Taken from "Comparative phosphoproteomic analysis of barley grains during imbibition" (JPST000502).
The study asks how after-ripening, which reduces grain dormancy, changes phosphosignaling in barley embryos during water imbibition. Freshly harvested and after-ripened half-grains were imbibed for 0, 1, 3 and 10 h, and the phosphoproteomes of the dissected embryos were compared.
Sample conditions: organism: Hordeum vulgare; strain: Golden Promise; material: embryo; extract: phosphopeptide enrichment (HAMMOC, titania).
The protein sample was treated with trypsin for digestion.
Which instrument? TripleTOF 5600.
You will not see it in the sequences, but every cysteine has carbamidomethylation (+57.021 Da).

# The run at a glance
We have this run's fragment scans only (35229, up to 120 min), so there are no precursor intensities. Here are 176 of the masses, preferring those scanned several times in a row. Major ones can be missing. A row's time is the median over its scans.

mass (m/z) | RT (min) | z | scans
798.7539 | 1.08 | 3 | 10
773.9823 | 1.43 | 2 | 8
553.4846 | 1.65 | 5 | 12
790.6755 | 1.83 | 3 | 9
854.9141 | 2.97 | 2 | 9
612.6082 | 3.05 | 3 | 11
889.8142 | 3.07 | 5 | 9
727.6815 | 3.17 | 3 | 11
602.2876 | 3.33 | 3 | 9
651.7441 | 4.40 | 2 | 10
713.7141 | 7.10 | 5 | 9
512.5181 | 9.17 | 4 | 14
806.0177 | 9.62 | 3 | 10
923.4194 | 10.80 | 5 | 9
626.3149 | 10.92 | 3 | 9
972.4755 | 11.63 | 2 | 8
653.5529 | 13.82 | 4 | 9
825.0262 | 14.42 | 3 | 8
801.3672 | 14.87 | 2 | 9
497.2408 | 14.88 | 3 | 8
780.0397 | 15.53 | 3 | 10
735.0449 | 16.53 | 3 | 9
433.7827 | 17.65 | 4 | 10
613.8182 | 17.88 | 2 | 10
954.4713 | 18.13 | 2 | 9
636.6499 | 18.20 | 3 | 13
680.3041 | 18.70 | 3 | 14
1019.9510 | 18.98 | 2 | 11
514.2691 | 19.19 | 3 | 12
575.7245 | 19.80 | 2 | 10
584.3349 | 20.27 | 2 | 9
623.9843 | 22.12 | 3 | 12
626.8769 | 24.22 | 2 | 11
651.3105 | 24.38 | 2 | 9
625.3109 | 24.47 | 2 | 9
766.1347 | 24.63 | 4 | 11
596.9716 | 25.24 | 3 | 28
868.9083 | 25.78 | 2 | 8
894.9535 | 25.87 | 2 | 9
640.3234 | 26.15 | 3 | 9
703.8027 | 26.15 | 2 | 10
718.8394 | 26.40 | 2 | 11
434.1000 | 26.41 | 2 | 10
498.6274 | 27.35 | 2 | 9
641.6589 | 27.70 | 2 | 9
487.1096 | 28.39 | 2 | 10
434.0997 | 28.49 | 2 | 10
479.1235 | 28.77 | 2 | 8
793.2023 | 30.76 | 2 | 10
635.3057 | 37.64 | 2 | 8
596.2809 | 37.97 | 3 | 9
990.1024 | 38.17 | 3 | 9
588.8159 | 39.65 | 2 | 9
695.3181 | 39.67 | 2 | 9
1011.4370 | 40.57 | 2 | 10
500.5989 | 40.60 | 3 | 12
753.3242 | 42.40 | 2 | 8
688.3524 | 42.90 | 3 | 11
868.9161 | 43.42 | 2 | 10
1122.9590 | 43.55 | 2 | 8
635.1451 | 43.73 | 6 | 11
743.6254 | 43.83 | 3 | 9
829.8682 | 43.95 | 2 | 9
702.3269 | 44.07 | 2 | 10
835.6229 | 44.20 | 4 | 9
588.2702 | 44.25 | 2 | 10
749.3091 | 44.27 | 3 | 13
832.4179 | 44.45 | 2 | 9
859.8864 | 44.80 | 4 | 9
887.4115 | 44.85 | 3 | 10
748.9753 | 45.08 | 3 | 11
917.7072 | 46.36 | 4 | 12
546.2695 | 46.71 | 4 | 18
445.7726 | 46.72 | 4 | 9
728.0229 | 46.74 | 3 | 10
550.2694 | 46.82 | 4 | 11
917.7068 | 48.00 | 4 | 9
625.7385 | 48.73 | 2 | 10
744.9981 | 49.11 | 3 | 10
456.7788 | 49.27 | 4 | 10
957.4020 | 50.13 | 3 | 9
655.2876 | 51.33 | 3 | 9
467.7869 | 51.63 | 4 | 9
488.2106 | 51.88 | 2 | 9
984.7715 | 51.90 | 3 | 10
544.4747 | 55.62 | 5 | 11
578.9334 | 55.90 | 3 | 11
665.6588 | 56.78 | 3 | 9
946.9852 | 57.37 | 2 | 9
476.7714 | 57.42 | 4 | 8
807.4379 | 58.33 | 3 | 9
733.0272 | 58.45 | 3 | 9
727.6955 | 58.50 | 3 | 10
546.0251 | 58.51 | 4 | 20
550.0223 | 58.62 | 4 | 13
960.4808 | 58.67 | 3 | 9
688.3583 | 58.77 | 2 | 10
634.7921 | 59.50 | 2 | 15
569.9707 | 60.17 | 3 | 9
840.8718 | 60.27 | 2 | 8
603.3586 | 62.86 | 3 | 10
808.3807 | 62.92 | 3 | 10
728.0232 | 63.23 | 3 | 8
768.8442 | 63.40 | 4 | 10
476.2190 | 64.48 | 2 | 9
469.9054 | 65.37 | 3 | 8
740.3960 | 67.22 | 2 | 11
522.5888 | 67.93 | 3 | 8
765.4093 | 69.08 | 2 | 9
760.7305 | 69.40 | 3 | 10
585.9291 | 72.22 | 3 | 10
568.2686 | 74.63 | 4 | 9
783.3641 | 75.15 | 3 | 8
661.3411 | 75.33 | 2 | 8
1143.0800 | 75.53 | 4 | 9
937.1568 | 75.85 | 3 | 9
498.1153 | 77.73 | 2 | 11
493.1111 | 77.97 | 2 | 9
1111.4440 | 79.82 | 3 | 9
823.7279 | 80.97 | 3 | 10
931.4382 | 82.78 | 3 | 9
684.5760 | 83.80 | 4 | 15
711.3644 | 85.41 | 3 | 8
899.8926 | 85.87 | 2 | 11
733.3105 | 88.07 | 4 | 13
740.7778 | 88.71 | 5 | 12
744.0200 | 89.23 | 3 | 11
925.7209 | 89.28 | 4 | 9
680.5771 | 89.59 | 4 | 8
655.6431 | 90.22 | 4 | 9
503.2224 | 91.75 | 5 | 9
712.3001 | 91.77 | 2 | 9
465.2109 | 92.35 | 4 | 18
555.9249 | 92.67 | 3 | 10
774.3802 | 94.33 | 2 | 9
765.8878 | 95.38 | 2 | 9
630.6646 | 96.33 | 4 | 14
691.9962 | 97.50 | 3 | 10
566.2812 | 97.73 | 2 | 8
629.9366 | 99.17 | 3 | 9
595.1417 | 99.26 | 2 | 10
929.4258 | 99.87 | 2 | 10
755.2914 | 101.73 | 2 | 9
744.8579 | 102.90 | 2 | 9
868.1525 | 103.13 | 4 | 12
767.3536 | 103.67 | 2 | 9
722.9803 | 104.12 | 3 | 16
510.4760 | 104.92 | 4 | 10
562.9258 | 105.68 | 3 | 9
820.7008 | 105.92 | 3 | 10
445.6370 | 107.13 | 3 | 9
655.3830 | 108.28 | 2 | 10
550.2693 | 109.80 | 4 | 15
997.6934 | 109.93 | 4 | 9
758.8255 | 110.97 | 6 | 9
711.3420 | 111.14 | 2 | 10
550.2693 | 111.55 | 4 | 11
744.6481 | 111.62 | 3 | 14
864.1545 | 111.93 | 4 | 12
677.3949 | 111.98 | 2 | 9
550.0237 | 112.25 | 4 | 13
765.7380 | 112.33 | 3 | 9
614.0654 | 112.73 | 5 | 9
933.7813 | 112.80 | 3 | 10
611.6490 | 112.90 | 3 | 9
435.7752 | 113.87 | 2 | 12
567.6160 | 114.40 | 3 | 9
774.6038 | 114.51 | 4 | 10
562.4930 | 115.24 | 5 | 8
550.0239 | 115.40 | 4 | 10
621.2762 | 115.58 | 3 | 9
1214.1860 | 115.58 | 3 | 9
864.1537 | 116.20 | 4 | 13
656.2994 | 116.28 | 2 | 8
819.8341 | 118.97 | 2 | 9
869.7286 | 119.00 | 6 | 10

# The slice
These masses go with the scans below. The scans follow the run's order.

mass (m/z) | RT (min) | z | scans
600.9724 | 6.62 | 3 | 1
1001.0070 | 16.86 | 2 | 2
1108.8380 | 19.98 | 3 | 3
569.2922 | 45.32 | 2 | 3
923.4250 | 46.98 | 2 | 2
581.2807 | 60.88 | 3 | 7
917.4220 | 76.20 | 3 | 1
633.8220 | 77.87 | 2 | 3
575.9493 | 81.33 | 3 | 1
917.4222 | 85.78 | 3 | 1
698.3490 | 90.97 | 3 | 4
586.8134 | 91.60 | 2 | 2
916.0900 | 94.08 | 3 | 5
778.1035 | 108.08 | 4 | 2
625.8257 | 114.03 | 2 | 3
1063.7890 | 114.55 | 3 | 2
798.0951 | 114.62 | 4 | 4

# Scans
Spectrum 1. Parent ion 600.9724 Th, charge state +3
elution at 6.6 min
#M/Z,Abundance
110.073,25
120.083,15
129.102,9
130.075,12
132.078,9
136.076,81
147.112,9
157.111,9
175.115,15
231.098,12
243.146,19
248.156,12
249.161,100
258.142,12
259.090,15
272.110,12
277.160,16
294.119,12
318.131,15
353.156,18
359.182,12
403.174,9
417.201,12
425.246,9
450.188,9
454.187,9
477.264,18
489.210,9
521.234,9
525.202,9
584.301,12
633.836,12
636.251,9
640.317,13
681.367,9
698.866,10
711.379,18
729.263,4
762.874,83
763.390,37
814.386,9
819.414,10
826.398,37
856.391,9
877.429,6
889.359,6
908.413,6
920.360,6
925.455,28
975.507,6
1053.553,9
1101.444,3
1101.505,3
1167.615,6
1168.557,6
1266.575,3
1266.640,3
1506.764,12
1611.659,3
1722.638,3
Suggested sequence: YIEEVNKVDAYTQTK
Certainty: 0.99
Fragment matches: 129.102 y1-H2O, 136.076 imm. Y, 147.112 y1, 231.098 int EE-CO, 243.146 int NK, 248.156 y2, 249.161 a2, 259.090 int EE, 277.160 b2, 477.264 y4, 584.301 y10^2, 633.836 y11^2, 711.379 y6, 762.874 y13^2, 819.414 y14^2, 826.398 y7, 925.455 y8, 975.507 b8, 1053.553 y9, 1167.615 y10, 1506.764 y13-H2O

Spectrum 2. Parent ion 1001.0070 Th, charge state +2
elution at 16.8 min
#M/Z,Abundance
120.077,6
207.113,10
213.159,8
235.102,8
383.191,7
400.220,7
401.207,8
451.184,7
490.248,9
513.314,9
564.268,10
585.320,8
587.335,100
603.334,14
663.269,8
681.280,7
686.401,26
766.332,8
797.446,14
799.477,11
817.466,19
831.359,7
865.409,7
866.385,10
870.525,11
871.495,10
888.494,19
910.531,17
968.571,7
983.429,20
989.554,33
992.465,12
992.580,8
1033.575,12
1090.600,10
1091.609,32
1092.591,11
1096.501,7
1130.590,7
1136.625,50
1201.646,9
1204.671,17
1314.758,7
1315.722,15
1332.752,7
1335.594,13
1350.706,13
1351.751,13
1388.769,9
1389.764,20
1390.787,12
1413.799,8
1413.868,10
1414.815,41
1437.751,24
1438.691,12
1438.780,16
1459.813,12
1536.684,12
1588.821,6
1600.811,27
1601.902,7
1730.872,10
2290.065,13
Suggested sequence: IASEYSDVFTATILDVEK
Certainty: 0.99
Fragment matches: 383.191 b4-H2O, 401.207 b4, 451.184 int ASEY, 490.248 y4, 564.268 b5, 585.320 y5-H2O, 603.334 y5, 766.332 b7, 817.466 y7, 865.409 b8, 888.494 y8, 989.554 y9, 1136.625 y10, 1350.706 y12, 1437.751 y13, 1600.811 y14

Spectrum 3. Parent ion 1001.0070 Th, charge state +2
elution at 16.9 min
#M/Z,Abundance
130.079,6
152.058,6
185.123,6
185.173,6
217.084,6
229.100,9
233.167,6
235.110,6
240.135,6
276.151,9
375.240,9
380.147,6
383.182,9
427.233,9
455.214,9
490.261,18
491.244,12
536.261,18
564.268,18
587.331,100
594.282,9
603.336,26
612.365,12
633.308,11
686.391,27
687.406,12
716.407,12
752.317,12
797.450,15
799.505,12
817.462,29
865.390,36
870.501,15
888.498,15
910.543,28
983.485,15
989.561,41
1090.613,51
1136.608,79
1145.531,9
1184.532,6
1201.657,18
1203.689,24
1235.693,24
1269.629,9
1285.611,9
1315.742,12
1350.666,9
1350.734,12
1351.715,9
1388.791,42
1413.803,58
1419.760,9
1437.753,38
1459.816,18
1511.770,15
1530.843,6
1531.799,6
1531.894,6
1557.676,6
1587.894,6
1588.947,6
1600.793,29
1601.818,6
Same precursor as scan 2 and at about the same time. Shared peaks include scan 2's y5, y7, y8, y9, y10, y12, y13 and y14.
Suggested sequence: IASEYSDVFTATILDVEK
Certainty: 0.99
Fragment matches: 276.151 y2, 380.147 int SEY, 564.268 b5, 603.336 y5, 716.407 y6, 817.462 y7, 865.390 b8, 870.501 y8-H2O, 888.498 y8, 989.561 y9, 1136.608 y10, 1184.532 b11, 1235.693 y11, 1285.611 b12, 1350.734 y12, 1419.760 y13-H2O, 1437.753 y13, 1511.770 b14, 1600.793 y14

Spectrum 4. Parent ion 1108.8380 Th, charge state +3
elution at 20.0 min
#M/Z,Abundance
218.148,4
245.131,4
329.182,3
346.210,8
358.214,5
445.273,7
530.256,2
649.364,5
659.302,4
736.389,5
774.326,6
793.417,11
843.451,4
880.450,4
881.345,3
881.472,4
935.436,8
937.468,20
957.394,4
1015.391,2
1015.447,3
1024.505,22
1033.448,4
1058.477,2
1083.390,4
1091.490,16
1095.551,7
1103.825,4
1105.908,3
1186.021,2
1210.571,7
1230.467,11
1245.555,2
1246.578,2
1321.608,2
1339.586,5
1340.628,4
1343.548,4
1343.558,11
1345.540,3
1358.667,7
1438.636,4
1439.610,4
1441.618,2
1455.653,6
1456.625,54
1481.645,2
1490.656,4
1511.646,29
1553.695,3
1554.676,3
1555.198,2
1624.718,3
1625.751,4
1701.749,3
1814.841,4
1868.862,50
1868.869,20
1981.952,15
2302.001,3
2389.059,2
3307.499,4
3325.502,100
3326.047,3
Suggested sequence: STGSNS(ph)PKDEFILPFLGDEDASGSGSGFVQAK
Certainty: 0.65
Not ruled out: STGS(ph)NSPKDEFILPFLGDEDASGSGSGFVQAK (0.15); S(ph)TGSNSPKDEFILPFLGDEDASGSGSGFVQAK (0.15); ST(ph)GSNSPKDEFILPFLGDEDASGSGSGFVQAK (0.05)
Fragment matches, taking the likeliest candidate: 218.148 y2, 329.182 y3-NH3, 346.210 y3, 445.273 y4, 530.256 int PFLGD, 649.364 y6, 659.302 int PFLGDE, 736.389 y7, 793.417 y8, 880.450 y9, 937.468 y10, 1024.505 y11, 1083.390 b10, 1095.551 y12, 1186.021 b22-NH3^2, 1210.571 y13, 1230.467 b11, 1245.555 b12-H3PO4, 1321.608 y14-H2O, 1339.586 y14, 1343.548 b12, 1358.667 b13-H3PO4, 1438.636 b13-H2O, 1439.610 b13-NH3, 1456.625 b13, 1481.645 b29-NH3^2, 1511.646 y16, 1553.695 b14, 1624.718 y17, 1868.869 y19, 1981.952 y20

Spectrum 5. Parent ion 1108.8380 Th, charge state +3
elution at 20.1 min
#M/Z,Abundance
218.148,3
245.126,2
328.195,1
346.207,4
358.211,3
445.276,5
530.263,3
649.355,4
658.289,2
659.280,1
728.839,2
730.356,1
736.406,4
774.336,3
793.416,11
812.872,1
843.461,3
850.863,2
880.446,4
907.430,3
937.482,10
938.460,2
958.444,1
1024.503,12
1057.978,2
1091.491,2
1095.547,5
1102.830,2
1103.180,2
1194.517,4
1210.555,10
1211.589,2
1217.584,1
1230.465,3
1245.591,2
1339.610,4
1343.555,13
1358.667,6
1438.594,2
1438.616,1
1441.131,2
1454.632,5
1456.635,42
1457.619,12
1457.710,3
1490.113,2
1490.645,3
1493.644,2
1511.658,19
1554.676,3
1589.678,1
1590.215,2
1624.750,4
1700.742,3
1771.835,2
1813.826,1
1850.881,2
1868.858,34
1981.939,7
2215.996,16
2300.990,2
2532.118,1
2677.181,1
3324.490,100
Suggested sequence: STGSNS(ph)PKDEFILPFLGDEDASGSGSGFVQAK
Certainty: 0.60
Not ruled out: S(ph)TGSNSPKDEFILPFLGDEDASGSGSGFVQAK (0.15); STGS(ph)NSPKDEFILPFLGDEDASGSGSGFVQAK (0.15); ST(ph)GSNSPKDEFILPFLGDEDASGSGSGFVQAK (0.05)
Fragment matches, taking the likeliest candidate: 218.148 y2, 245.126 int PF, 328.195 y3-H2O, 346.207 y3, 358.211 int LPF, 445.276 y4, 530.263 int PFLGD, 649.355 y6, 736.406 y7, 793.416 y8, 812.872 y17^2, 880.446 y9, 907.430 b16^2, 937.482 y10, 1024.503 y11, 1057.978 b19^2, 1095.547 y12, 1102.830 precursor-H2O^3, 1103.180 precursor-NH3^3, 1194.517 b22^2, 1210.555 y13, 1230.465 b11, 1245.591 b12-H3PO4, 1339.610 y14, 1343.555 b12, 1358.667 b13-H3PO4, 1438.616 b13-H2O, 1454.632 y15, 1456.635 b13, 1493.644 y16-H2O, 1511.658 y16, 1589.678 b31^2, 1624.750 y17, 1700.742 b15, 1771.835 y18, 1813.826 b16, 1850.881 y19-H2O, 1868.858 y19, 1981.939 y20, 2300.990 b21, 2532.118 b24, 3324.490 precursor

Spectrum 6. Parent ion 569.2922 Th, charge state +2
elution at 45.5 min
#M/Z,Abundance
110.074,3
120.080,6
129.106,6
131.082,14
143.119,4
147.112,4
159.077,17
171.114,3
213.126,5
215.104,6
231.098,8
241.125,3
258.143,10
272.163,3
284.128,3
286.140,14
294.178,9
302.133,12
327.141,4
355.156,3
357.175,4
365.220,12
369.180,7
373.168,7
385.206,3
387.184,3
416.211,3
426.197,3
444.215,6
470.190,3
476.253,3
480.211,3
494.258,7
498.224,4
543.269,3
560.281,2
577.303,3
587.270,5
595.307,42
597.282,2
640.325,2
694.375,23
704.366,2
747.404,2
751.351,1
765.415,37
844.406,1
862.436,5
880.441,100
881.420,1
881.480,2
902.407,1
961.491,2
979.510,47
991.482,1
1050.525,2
Suggested sequence: LGSQ(deam)IQDTFK
Certainty: 0.45
Not ruled out: VASEGLSFAEK (0.05); anything else (0.50)
Fragment matches, taking the likeliest candidate: 120.080 imm. F, 143.119 a2, 147.112 y1, 171.114 b2, 258.143 b3, 294.178 y2, 357.175 int IQD, 369.180 b4-H2O, 387.184 b4, 560.281 precursor-H2O^2, 844.406 b8, 862.436 y7-H2O, 880.441 y7, 991.482 b9

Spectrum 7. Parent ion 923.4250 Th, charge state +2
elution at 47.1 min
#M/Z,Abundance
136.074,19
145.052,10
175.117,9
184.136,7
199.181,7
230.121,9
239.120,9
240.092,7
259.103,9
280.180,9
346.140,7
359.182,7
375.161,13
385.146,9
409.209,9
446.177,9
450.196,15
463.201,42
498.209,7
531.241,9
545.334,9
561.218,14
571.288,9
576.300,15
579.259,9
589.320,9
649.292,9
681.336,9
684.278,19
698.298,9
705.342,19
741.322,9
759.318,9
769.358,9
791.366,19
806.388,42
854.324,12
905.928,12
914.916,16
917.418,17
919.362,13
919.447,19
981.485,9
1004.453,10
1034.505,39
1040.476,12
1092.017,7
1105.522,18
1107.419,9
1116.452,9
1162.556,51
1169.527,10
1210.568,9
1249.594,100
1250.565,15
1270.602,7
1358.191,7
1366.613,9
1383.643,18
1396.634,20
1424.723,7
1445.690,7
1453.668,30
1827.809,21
Suggested sequence: YTQGFSGADITEICQR
Certainty: 0.99
Fragment matches: 136.074 imm. Y, 175.117 y1, 375.161 b3-H2O, 446.177 y3-NH3, 450.196 b4, 463.201 y3, 576.300 y4, 579.259 b5-H2O, 705.342 y5, 741.322 b7, 791.366 y14^2, 806.388 y6, 914.916 precursor-NH3^2, 1034.505 y8, 1040.476 b10, 1105.522 y9, 1162.556 y10, 1249.594 y11, 1366.613 b13-NH3, 1383.643 b13, 1396.634 y12, 1453.668 y13

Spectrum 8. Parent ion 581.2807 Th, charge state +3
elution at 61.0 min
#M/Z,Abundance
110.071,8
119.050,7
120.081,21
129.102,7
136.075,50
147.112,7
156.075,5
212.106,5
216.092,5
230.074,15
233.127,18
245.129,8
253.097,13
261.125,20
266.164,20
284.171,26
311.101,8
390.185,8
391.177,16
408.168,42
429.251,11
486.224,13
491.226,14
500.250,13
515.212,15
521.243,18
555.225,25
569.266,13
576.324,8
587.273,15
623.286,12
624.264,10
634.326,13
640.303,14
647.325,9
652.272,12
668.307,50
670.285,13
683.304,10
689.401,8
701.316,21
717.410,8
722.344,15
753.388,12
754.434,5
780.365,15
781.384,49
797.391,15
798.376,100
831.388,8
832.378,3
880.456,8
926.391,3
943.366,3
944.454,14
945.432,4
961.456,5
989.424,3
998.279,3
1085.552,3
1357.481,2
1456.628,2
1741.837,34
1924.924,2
Suggested sequence: FPYM(ox)LLYPNTSDHK
Certainty: 0.99
Fragment matches: 110.071 imm. H, 120.081 imm. F, 129.102 y1-H2O, 136.075 imm. Y, 147.112 y1, 233.127 int PY-CO, 245.129 b2, 261.125 int PY, 284.171 y2, 390.185 b3-H2O, 391.177 y7-NH3^2, 486.224 y4, 491.226 b4-CH4SO, 521.243 int PYM(ox)L, 555.225 b4, 569.266 y5-H2O, 587.273 y5, 634.326 int PYM(ox)LL, 668.307 b5, 683.304 y6-H2O, 701.316 y6, 780.365 y7-H2O, 781.384 b6, 797.391 int PYM(ox)LLY, 798.376 y7, 880.456 b7-CH4SO, 944.454 b7

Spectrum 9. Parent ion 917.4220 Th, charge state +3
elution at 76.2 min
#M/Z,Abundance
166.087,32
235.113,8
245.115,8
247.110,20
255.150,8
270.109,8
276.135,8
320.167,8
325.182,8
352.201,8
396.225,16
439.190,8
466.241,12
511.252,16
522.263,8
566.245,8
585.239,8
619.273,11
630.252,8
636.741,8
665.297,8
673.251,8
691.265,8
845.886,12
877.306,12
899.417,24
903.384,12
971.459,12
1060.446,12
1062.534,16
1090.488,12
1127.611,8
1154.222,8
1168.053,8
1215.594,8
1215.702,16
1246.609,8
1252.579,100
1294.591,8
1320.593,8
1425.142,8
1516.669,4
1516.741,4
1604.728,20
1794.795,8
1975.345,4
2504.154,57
Suggested sequence: VM(ox)PGGLADQAW(kyn)AAASANAWAERDEDK
Certainty: 0.35
Not ruled out: anything else (0.65)
Fragment matches: 245.115 y2-NH3, 247.110 b2, 396.225 int PGGLA, 511.252 int PGGLAD, 1090.488 y20^2, 1252.579 y24^2, 1516.669 y14-NH3, 1604.728 y15, 1794.795 y16, 2504.154 y24

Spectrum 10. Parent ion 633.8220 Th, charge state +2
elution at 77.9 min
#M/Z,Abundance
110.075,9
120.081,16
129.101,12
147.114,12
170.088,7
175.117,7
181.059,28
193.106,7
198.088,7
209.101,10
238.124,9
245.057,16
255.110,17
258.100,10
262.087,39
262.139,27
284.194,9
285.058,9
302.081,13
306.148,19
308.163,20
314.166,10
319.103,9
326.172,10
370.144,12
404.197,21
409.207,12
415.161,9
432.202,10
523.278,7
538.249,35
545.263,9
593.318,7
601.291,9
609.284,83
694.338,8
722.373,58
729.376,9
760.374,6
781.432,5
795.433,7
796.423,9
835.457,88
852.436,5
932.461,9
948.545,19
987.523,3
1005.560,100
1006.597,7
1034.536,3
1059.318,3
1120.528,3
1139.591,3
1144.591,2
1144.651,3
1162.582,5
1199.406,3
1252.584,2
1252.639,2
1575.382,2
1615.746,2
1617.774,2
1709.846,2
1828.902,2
Suggested sequence: NM(ox)GLLLAEFDK
Certainty: 0.99
Fragment matches: 120.081 imm. F, 129.101 y1-H2O, 147.114 y1, 198.088 b2-CH4SO, 245.057 b2-NH3, 255.110 b3-CH4SO, 262.087 b2, 262.139 y2, 284.194 int GLL, 302.081 b3-NH3, 319.103 b3, 409.207 y3, 415.161 b4-NH3, 538.249 y4, 609.284 y5, 722.373 y6, 835.457 y7, 948.545 y8, 1005.560 y9, 1120.528 b10

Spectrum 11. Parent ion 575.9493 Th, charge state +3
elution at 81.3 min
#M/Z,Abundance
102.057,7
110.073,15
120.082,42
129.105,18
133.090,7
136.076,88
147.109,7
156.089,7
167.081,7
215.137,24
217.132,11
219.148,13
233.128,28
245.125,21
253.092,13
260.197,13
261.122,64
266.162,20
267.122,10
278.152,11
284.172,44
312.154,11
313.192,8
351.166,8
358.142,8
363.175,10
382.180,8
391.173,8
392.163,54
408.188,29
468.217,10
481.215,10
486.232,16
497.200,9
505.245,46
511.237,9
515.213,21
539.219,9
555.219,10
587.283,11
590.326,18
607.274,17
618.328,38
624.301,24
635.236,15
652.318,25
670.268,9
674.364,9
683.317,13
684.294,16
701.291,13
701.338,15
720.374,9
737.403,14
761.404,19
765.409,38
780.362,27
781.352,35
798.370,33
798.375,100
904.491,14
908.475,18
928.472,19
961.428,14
Compared with scan 8, this peptide measures about 15.99 Da lighter. Shared peaks include scan 8's b2, y2, y4, y5 and y7. Shifted by that mass: that scan's b5 to 652.318, b7 to 928.472.
Suggested sequence: FPYMLLYPNTSDHK
Certainty: 0.99
Fragment matches: 110.073 imm. H, 120.082 imm. F, 136.076 imm. Y, 217.132 a2, 233.128 int PY-CO, 245.125 b2, 253.092 int DH, 261.122 int PY, 266.162 y2-H2O, 284.172 y2, 351.166 y6^2, 382.180 y3-NH3, 391.173 y7-NH3^2, 392.163 int PYM, 408.188 b3, 468.217 y4-H2O, 481.215 y8^2, 486.232 y4, 505.245 int PYML, 515.213 int PNTSD, 587.283 y5, 652.318 b5, 683.317 y6-H2O, 684.294 y6-NH3, 737.403 a6, 765.409 b6, 780.362 y7-H2O, 781.352 y7-NH3, 798.375 y7, 928.472 b7, 961.428 y8

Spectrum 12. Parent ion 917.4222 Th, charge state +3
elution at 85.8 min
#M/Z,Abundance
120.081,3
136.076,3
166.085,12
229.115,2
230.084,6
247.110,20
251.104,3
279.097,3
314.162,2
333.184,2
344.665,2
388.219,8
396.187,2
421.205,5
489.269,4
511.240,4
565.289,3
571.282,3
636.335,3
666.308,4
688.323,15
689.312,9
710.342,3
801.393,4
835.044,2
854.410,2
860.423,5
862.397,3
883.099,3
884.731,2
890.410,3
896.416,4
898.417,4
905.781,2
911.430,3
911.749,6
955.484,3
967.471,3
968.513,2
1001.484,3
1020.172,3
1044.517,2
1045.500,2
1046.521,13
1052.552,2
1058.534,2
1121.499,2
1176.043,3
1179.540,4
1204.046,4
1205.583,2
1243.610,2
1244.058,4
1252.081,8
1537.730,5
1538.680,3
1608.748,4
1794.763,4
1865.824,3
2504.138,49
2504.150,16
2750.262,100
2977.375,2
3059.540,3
Suggested sequence: VM(ox)PGGLADQAWAAASANAW(kyn)AERDEDK
Certainty: 0.15
Not ruled out: VM(ox)PGGLADQAW(kyn)AAASANAWAERDEDK (0.15); anything else (0.70)
Fragment matches, taking the likeliest candidate: 247.110 b2, 396.187 y6^2, 571.282 b6, 689.312 y12-H2O^2, 862.397 y7, 911.430 precursor-H2O^3, 911.749 precursor-NH3^3, 1204.046 y23^2, 1244.058 y24-NH3^2, 1608.748 y15, 1865.824 y17, 2504.138 y24

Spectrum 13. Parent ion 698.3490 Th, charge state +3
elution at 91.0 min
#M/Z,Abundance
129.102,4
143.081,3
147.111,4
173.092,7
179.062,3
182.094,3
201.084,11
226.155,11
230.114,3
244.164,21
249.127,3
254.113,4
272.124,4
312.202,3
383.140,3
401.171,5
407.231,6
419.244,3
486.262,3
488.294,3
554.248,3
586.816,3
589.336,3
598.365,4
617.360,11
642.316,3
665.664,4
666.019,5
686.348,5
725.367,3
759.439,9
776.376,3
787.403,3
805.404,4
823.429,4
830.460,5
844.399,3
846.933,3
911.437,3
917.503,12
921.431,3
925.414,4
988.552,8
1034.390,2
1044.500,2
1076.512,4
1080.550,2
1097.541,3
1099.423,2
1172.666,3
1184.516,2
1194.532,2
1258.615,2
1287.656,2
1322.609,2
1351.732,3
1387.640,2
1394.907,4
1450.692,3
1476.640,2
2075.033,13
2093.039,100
Suggested sequence: EAAEPKKS(ph)PSASAAAPLYPK
Certainty: 0.98
Fragment matches: 129.102 y1-H2O, 147.111 y1, 173.092 a2, 201.084 b2, 226.155 y2-H2O, 230.114 int ASA, 244.164 y2, 254.113 b3-H2O, 272.124 b3, 401.171 b4, 407.231 y3, 486.262 y10-NH3^2, 586.816 y12^2, 617.360 y5, 725.367 y14-H2O^2, 759.439 y7, 823.429 b8-H3PO4, 830.460 y8, 846.933 y16^2, 917.503 y9, 988.552 y10, 1322.609 y13-NH3, 1387.640 b14-H2O, 1450.692 y14-NH3, 1476.640 b15

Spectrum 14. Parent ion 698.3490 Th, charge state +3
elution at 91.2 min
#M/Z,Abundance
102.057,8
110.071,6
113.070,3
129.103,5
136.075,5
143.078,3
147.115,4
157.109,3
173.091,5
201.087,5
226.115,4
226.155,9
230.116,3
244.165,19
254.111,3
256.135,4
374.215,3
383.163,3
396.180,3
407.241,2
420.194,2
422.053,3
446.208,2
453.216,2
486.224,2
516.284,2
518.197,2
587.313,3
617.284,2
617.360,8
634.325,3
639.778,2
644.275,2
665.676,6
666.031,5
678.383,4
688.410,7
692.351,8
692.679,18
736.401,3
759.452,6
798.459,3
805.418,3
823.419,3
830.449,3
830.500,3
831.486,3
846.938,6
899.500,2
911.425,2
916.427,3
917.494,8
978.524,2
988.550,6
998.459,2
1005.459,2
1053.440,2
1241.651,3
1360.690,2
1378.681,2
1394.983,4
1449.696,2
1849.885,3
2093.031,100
The same precursor as scan 13 and at about the same time. Shared peaks include scan 13's b2, y1, y2, y5, y7, y9, y10 and y16^2.
Suggested sequence: EAAEPKKS(ph)PSASAAAPLYPK
Certainty: 0.80
Not ruled out: EAAEPKKSPS(ph)ASAAAPLYPK (0.15)
Fragment matches, taking the likeliest candidate: 102.057 a1, 129.103 y1-H2O, 136.075 imm. Y, 147.115 y1, 173.091 a2, 201.087 b2, 226.155 y2-H2O, 230.116 int ASA, 244.165 y2, 254.111 b3-H2O, 383.163 b4-H2O, 617.360 y5, 688.410 y6, 692.351 precursor-H2O^3, 692.679 precursor-NH3^3, 736.401 b7-H2O, 759.452 y7, 823.419 b8-H3PO4, 846.938 y16^2, 899.500 y9-H2O, 916.427 b18-H2O^2, 917.494 y9, 988.550 y10, 1241.651 y13-H3PO4, 1378.681 b15-H3PO4, 1449.696 y14-H2O, 1849.885 b18, 2093.031 precursor

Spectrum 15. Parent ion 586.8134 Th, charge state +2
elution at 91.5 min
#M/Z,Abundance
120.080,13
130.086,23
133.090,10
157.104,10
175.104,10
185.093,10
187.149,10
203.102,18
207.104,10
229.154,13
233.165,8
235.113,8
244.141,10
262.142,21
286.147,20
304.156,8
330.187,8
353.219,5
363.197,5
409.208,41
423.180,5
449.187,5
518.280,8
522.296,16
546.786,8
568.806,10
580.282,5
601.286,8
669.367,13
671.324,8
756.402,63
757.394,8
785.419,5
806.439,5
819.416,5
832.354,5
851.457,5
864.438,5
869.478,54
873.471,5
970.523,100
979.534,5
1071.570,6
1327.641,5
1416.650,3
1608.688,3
Suggested sequence: TTTLSFIFDK
Certainty: 0.99
Fragment matches: 120.080 imm. F, 130.086 y1-NH3, 185.093 b2-H2O, 203.102 b2, 262.142 y2, 304.156 b3, 409.208 y3, 522.296 y4, 669.367 y5, 756.402 y6, 851.457 y7-H2O, 869.478 y7, 970.523 y8, 1071.570 y9

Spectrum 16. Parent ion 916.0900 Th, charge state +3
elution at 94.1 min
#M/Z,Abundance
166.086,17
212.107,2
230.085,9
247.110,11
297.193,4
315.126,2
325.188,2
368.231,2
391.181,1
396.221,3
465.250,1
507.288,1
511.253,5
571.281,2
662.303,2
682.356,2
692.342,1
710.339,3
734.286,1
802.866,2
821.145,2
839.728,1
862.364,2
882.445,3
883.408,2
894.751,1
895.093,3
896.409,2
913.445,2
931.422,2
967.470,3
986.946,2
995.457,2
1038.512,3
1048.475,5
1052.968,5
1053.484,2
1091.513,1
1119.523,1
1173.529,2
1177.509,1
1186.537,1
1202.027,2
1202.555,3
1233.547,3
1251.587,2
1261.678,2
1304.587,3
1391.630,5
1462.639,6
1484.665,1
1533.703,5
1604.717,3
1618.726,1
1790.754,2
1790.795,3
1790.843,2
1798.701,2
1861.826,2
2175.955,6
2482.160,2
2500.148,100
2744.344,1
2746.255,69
Suggested sequence: VM(ox)PGGLADQAWAAASANAWAERDEDK
Certainty: 0.99
Fragment matches: 247.110 b2, 315.126 int ADQ, 325.188 int PGGL, 391.181 y3, 396.221 int PGGLA, 507.288 b6-CH4SO, 511.253 int PGGLAD, 571.281 b6, 662.303 y5, 802.866 y15^2, 894.751 precursor-CH4SO^3, 931.422 y17^2, 986.946 y18-NH3^2, 995.457 y18^2, 1048.475 y8, 1052.968 y19^2, 1119.523 y9, 1173.529 y22^2, 1233.547 y10, 1304.587 y11, 1391.630 y12, 1462.639 y13, 1533.703 y14, 1604.717 y15, 1790.795 y16, 1861.826 y17, 2175.955 y20, 2482.160 y24-H2O, 2500.148 y24, 2746.255 precursor

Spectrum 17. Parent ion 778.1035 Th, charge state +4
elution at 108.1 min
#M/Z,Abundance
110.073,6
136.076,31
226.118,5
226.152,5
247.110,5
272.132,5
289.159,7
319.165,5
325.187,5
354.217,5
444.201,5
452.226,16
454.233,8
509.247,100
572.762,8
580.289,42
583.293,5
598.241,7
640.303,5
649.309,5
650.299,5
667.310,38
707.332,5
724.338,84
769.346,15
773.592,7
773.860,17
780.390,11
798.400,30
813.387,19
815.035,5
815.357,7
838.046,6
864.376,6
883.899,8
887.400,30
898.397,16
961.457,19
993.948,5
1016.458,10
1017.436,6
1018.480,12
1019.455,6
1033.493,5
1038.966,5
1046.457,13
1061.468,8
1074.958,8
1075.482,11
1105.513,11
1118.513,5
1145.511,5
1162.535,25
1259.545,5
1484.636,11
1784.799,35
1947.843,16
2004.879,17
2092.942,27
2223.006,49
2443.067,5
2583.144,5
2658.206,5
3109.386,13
Suggested sequence: KPQVEESYGSGYGSRPQGGEEYGSAGYGGR
Certainty: 0.99
Fragment matches: 136.076 imm. Y, 226.118 int PQ, 226.152 b2, 272.132 y3-NH3, 289.159 y3, 325.187 int PQV, 354.217 b3, 444.201 y9^2, 452.226 y4, 509.247 y5, 572.762 b11-H2O^2, 580.289 y6, 649.309 y7-H2O, 650.299 y7-NH3, 667.310 y7, 724.338 y8, 773.592 precursor-H2O^4, 773.860 precursor-NH3^4, 780.390 b7-H2O, 798.400 b7, 813.387 b15^2, 815.035 b23^3, 864.376 y17^2, 883.899 y18-H2O^2, 887.400 y9, 961.457 b8, 993.948 y20-H2O^2, 1016.458 y10, 1018.480 b9, 1038.966 b20-NH3^2, 1046.457 y21^2, 1074.958 y22^2, 1105.513 b10, 1145.511 b11-NH3, 1162.535 b11, 1259.545 y13, 1484.636 y15, 1784.799 y18, 1947.843 y19, 2004.879 y20, 2223.006 b21, 2443.067 b23, 2583.144 b25-H2O, 2658.206 b26, 3109.386 precursor

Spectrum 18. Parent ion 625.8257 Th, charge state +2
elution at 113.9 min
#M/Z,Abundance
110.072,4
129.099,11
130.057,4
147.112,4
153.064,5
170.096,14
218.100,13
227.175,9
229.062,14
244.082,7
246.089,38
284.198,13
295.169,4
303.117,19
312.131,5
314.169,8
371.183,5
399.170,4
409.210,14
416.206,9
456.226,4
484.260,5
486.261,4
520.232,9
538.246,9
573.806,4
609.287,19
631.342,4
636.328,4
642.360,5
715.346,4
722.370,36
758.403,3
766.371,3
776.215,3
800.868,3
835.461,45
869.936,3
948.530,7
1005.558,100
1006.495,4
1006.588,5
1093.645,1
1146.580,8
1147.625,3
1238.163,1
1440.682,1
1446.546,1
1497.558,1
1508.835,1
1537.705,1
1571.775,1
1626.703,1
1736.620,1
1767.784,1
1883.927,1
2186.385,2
Against scan 10, this peptide measures about 15.99 Da lighter. Shared peaks include scan 10's y1, y3, y4, y5, y6, y7, y8 and y9. Shifted by that mass: scan 10's b2 to 246.089, b3 to 303.117.
Suggested sequence: NMGLLLAEFDK
Certainty: 0.99
Fragment matches: 147.112 y1, 227.175 int LL, 229.062 b2-NH3, 246.089 b2, 284.198 int GLL, 303.117 b3, 314.169 int LAE, 399.170 b4-NH3, 409.210 y3, 520.232 y4-H2O, 538.246 y4, 609.287 y5, 642.360 b6, 722.370 y6, 835.461 y7, 948.530 y8, 1005.558 y9

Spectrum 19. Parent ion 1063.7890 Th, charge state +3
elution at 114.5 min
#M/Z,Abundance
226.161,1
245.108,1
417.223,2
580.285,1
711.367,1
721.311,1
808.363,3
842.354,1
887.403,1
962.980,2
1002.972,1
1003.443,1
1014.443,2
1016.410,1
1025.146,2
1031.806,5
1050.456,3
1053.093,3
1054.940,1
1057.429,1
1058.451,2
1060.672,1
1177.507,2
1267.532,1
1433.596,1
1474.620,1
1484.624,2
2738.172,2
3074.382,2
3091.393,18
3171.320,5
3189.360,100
Suggested sequence: KPQVEES(ph)YGSGYGSRPQGGEEYGSAGYGGR
Certainty: 0.20
Not ruled out: KPQVEESY(ph)GSGYGSRPQGGEEYGSAGYGGR (0.10); KPQVEESYGS(ph)GYGSRPQGGEEYGSAGYGGR (0.10); KPQVEESYGSGYGS(ph)RPQGGEEYGSAGYGGR (0.10); anything else (0.50)
Fragment matches, taking the likeliest candidate: 580.285 y6, 711.367 b6, 887.403 y9, 1014.443 b19-NH3^2, 1484.624 y15, 2738.172 b26, 3189.360 precursor

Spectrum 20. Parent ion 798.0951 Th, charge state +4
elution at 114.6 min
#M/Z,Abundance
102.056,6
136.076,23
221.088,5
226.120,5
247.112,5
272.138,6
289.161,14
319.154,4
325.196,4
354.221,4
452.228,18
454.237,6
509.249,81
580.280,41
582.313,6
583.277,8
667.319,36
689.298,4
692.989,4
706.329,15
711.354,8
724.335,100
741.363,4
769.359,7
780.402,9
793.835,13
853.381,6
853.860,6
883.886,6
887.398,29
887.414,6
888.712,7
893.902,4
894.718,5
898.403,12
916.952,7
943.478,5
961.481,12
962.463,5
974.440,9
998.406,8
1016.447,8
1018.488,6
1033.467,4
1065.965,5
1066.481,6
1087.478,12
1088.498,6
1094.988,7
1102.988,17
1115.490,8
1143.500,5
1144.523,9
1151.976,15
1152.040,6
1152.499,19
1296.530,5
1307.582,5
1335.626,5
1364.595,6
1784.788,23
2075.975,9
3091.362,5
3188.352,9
Compared with scan 17, the neutral mass is about 79.97 Da heavier. The peaks in common include scan 17's y4, y5, y6, y7, y8, y9, y10 and y18. Moved by the same mass, divided by the ion's charge: scan 17's b15^2 to 853.381.
Suggested sequence: KPQVEESYGS(ph)GYGSRPQGGEEYGSAGYGGR
Certainty: 0.65
Not ruled out: KPQVEESYGSGYGS(ph)RPQGGEEYGSAGYGGR (0.30)
Fragment matches, taking the likeliest candidate: 102.056 imm. E, 136.076 imm. Y, 226.120 int PQ, 272.138 y3-NH3, 289.161 y3, 452.228 y4, 509.249 y5, 580.280 y6, 582.313 b5, 583.277 int PQVEE, 667.319 y7, 706.329 y8-H2O, 711.354 b6, 724.335 y8, 780.402 b7-H2O, 793.835 precursor-NH3^4, 853.381 b15^2, 883.886 y18-H2O^2, 887.398 y9, 961.481 b8, 974.440 y19^2, 1016.447 y10, 1018.488 b9, 1065.965 y22-H3PO4^2, 1087.478 b20^2, 1102.988 b21-H3PO4^2, 1144.523 b11-H3PO4, 1151.976 b21^2, 1296.530 b24-H2O^2, 1307.582 b12-H3PO4, 1364.595 b13-H3PO4, 1784.788 y18, 2075.975 b20-H3PO4

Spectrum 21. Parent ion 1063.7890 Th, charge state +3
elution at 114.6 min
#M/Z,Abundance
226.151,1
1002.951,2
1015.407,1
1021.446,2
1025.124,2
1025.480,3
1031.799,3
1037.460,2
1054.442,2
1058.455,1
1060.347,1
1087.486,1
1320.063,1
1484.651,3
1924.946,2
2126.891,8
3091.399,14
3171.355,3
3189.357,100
Suggested sequence: KPQVEESYGS(ph)GYGSRPQGGEEYGSAGYGGR
Certainty: 0.45
Not ruled out: KPQVEES(ph)YGSGYGSRPQGGEEYGSAGYGGR (0.05); anything else (0.50)
Fragment matches, taking the likeliest candidate: 226.151 b2, 1002.951 y20^2, 1037.460 y21-H3PO4^2, 1087.486 b10-H3PO4, 1320.063 y26-H3PO4^2, 1484.651 y15, 3189.357 precursor

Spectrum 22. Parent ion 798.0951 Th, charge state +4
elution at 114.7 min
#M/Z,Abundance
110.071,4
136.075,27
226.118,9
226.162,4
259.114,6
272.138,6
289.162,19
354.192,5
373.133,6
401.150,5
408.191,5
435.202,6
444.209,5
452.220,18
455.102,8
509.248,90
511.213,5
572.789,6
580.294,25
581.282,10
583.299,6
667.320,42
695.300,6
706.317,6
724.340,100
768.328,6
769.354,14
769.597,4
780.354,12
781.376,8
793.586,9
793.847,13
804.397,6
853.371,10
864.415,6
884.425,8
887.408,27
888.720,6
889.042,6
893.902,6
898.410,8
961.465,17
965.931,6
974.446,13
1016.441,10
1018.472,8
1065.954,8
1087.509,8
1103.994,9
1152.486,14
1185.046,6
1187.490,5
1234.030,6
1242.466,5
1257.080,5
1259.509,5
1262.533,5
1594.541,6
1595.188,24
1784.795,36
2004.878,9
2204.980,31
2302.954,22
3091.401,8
Compared with scan 17, this peptide measures about 79.97 Da heavier. Shared peaks include scan 17's y6, y7, y8, y9, y9^2, y10, y18 and y20. Shifted by that mass, divided by the ion's charge: that scan's b15^2 to 853.371, b21 to 2302.954.
Suggested sequence: KPQVEESYGS(ph)GYGSRPQGGEEYGSAGYGGR
Certainty: 0.85
Not ruled out: KPQVEESYGSGYGS(ph)RPQGGEEYGSAGYGGR (0.10)
Fragment matches, taking the likeliest candidate: 136.075 imm. Y, 226.118 int PQ, 272.138 y3-NH3, 289.162 y3, 435.202 y4-NH3, 444.209 y9^2, 452.220 y4, 509.248 y5, 580.294 y6, 667.320 y7, 706.317 y8-H2O, 724.340 y8, 768.328 b21^3, 781.376 b7-NH3, 793.586 precursor-H2O^4, 793.847 precursor-NH3^4, 853.371 b15^2, 887.408 y9, 961.465 b8, 965.931 b17^2, 974.446 y19^2, 1016.441 y10, 1018.472 b9, 1065.954 y22-H3PO4^2, 1087.509 b10-H3PO4, 1187.490 y23-H2O^2, 1259.509 y13, 1595.188 precursor^2, 1784.795 y18, 2004.878 y20, 2204.980 b21-H3PO4, 2302.954 b21

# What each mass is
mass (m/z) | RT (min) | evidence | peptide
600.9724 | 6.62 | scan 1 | YIEEVNKVDAYTQTK
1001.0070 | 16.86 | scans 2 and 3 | IASEYSDVFTATILDVEK
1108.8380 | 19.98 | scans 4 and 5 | STGSNS(ph)PKDEFILPFLGDEDASGSGSGFVQAK (site uncertain)
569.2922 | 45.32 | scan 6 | LGSQ(deam)IQDTFK (only a guess)
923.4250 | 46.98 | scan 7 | YTQGFSGADITEICQR
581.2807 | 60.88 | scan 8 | FPYM(ox)LLYPNTSDHK
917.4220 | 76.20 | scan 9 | VM(ox)PGGLADQAW(kyn)AAASANAWAERDEDK (only a guess)
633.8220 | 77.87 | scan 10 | NM(ox)GLLLAEFDK
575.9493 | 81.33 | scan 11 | FPYMLLYPNTSDHK
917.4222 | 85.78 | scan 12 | VM(ox)PGGLADQAWAAASANAW(kyn)AERDEDK (only a guess)
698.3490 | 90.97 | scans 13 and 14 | EAAEPKKS(ph)PSASAAAPLYPK
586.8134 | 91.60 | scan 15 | TTTLSFIFDK
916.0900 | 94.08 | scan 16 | VM(ox)PGGLADQAWAAASANAWAERDEDK
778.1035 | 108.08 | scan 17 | KPQVEESYGSGYGSRPQGGEEYGSAGYGGR
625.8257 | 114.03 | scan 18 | NMGLLLAEFDK
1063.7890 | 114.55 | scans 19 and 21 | KPQVEESYGS(ph)GYGSRPQGGEEYGSAGYGGR (only a guess)
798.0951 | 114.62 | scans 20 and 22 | KPQVEESYGS(ph)GYGSRPQGGEEYGSAGYGGR (site uncertain)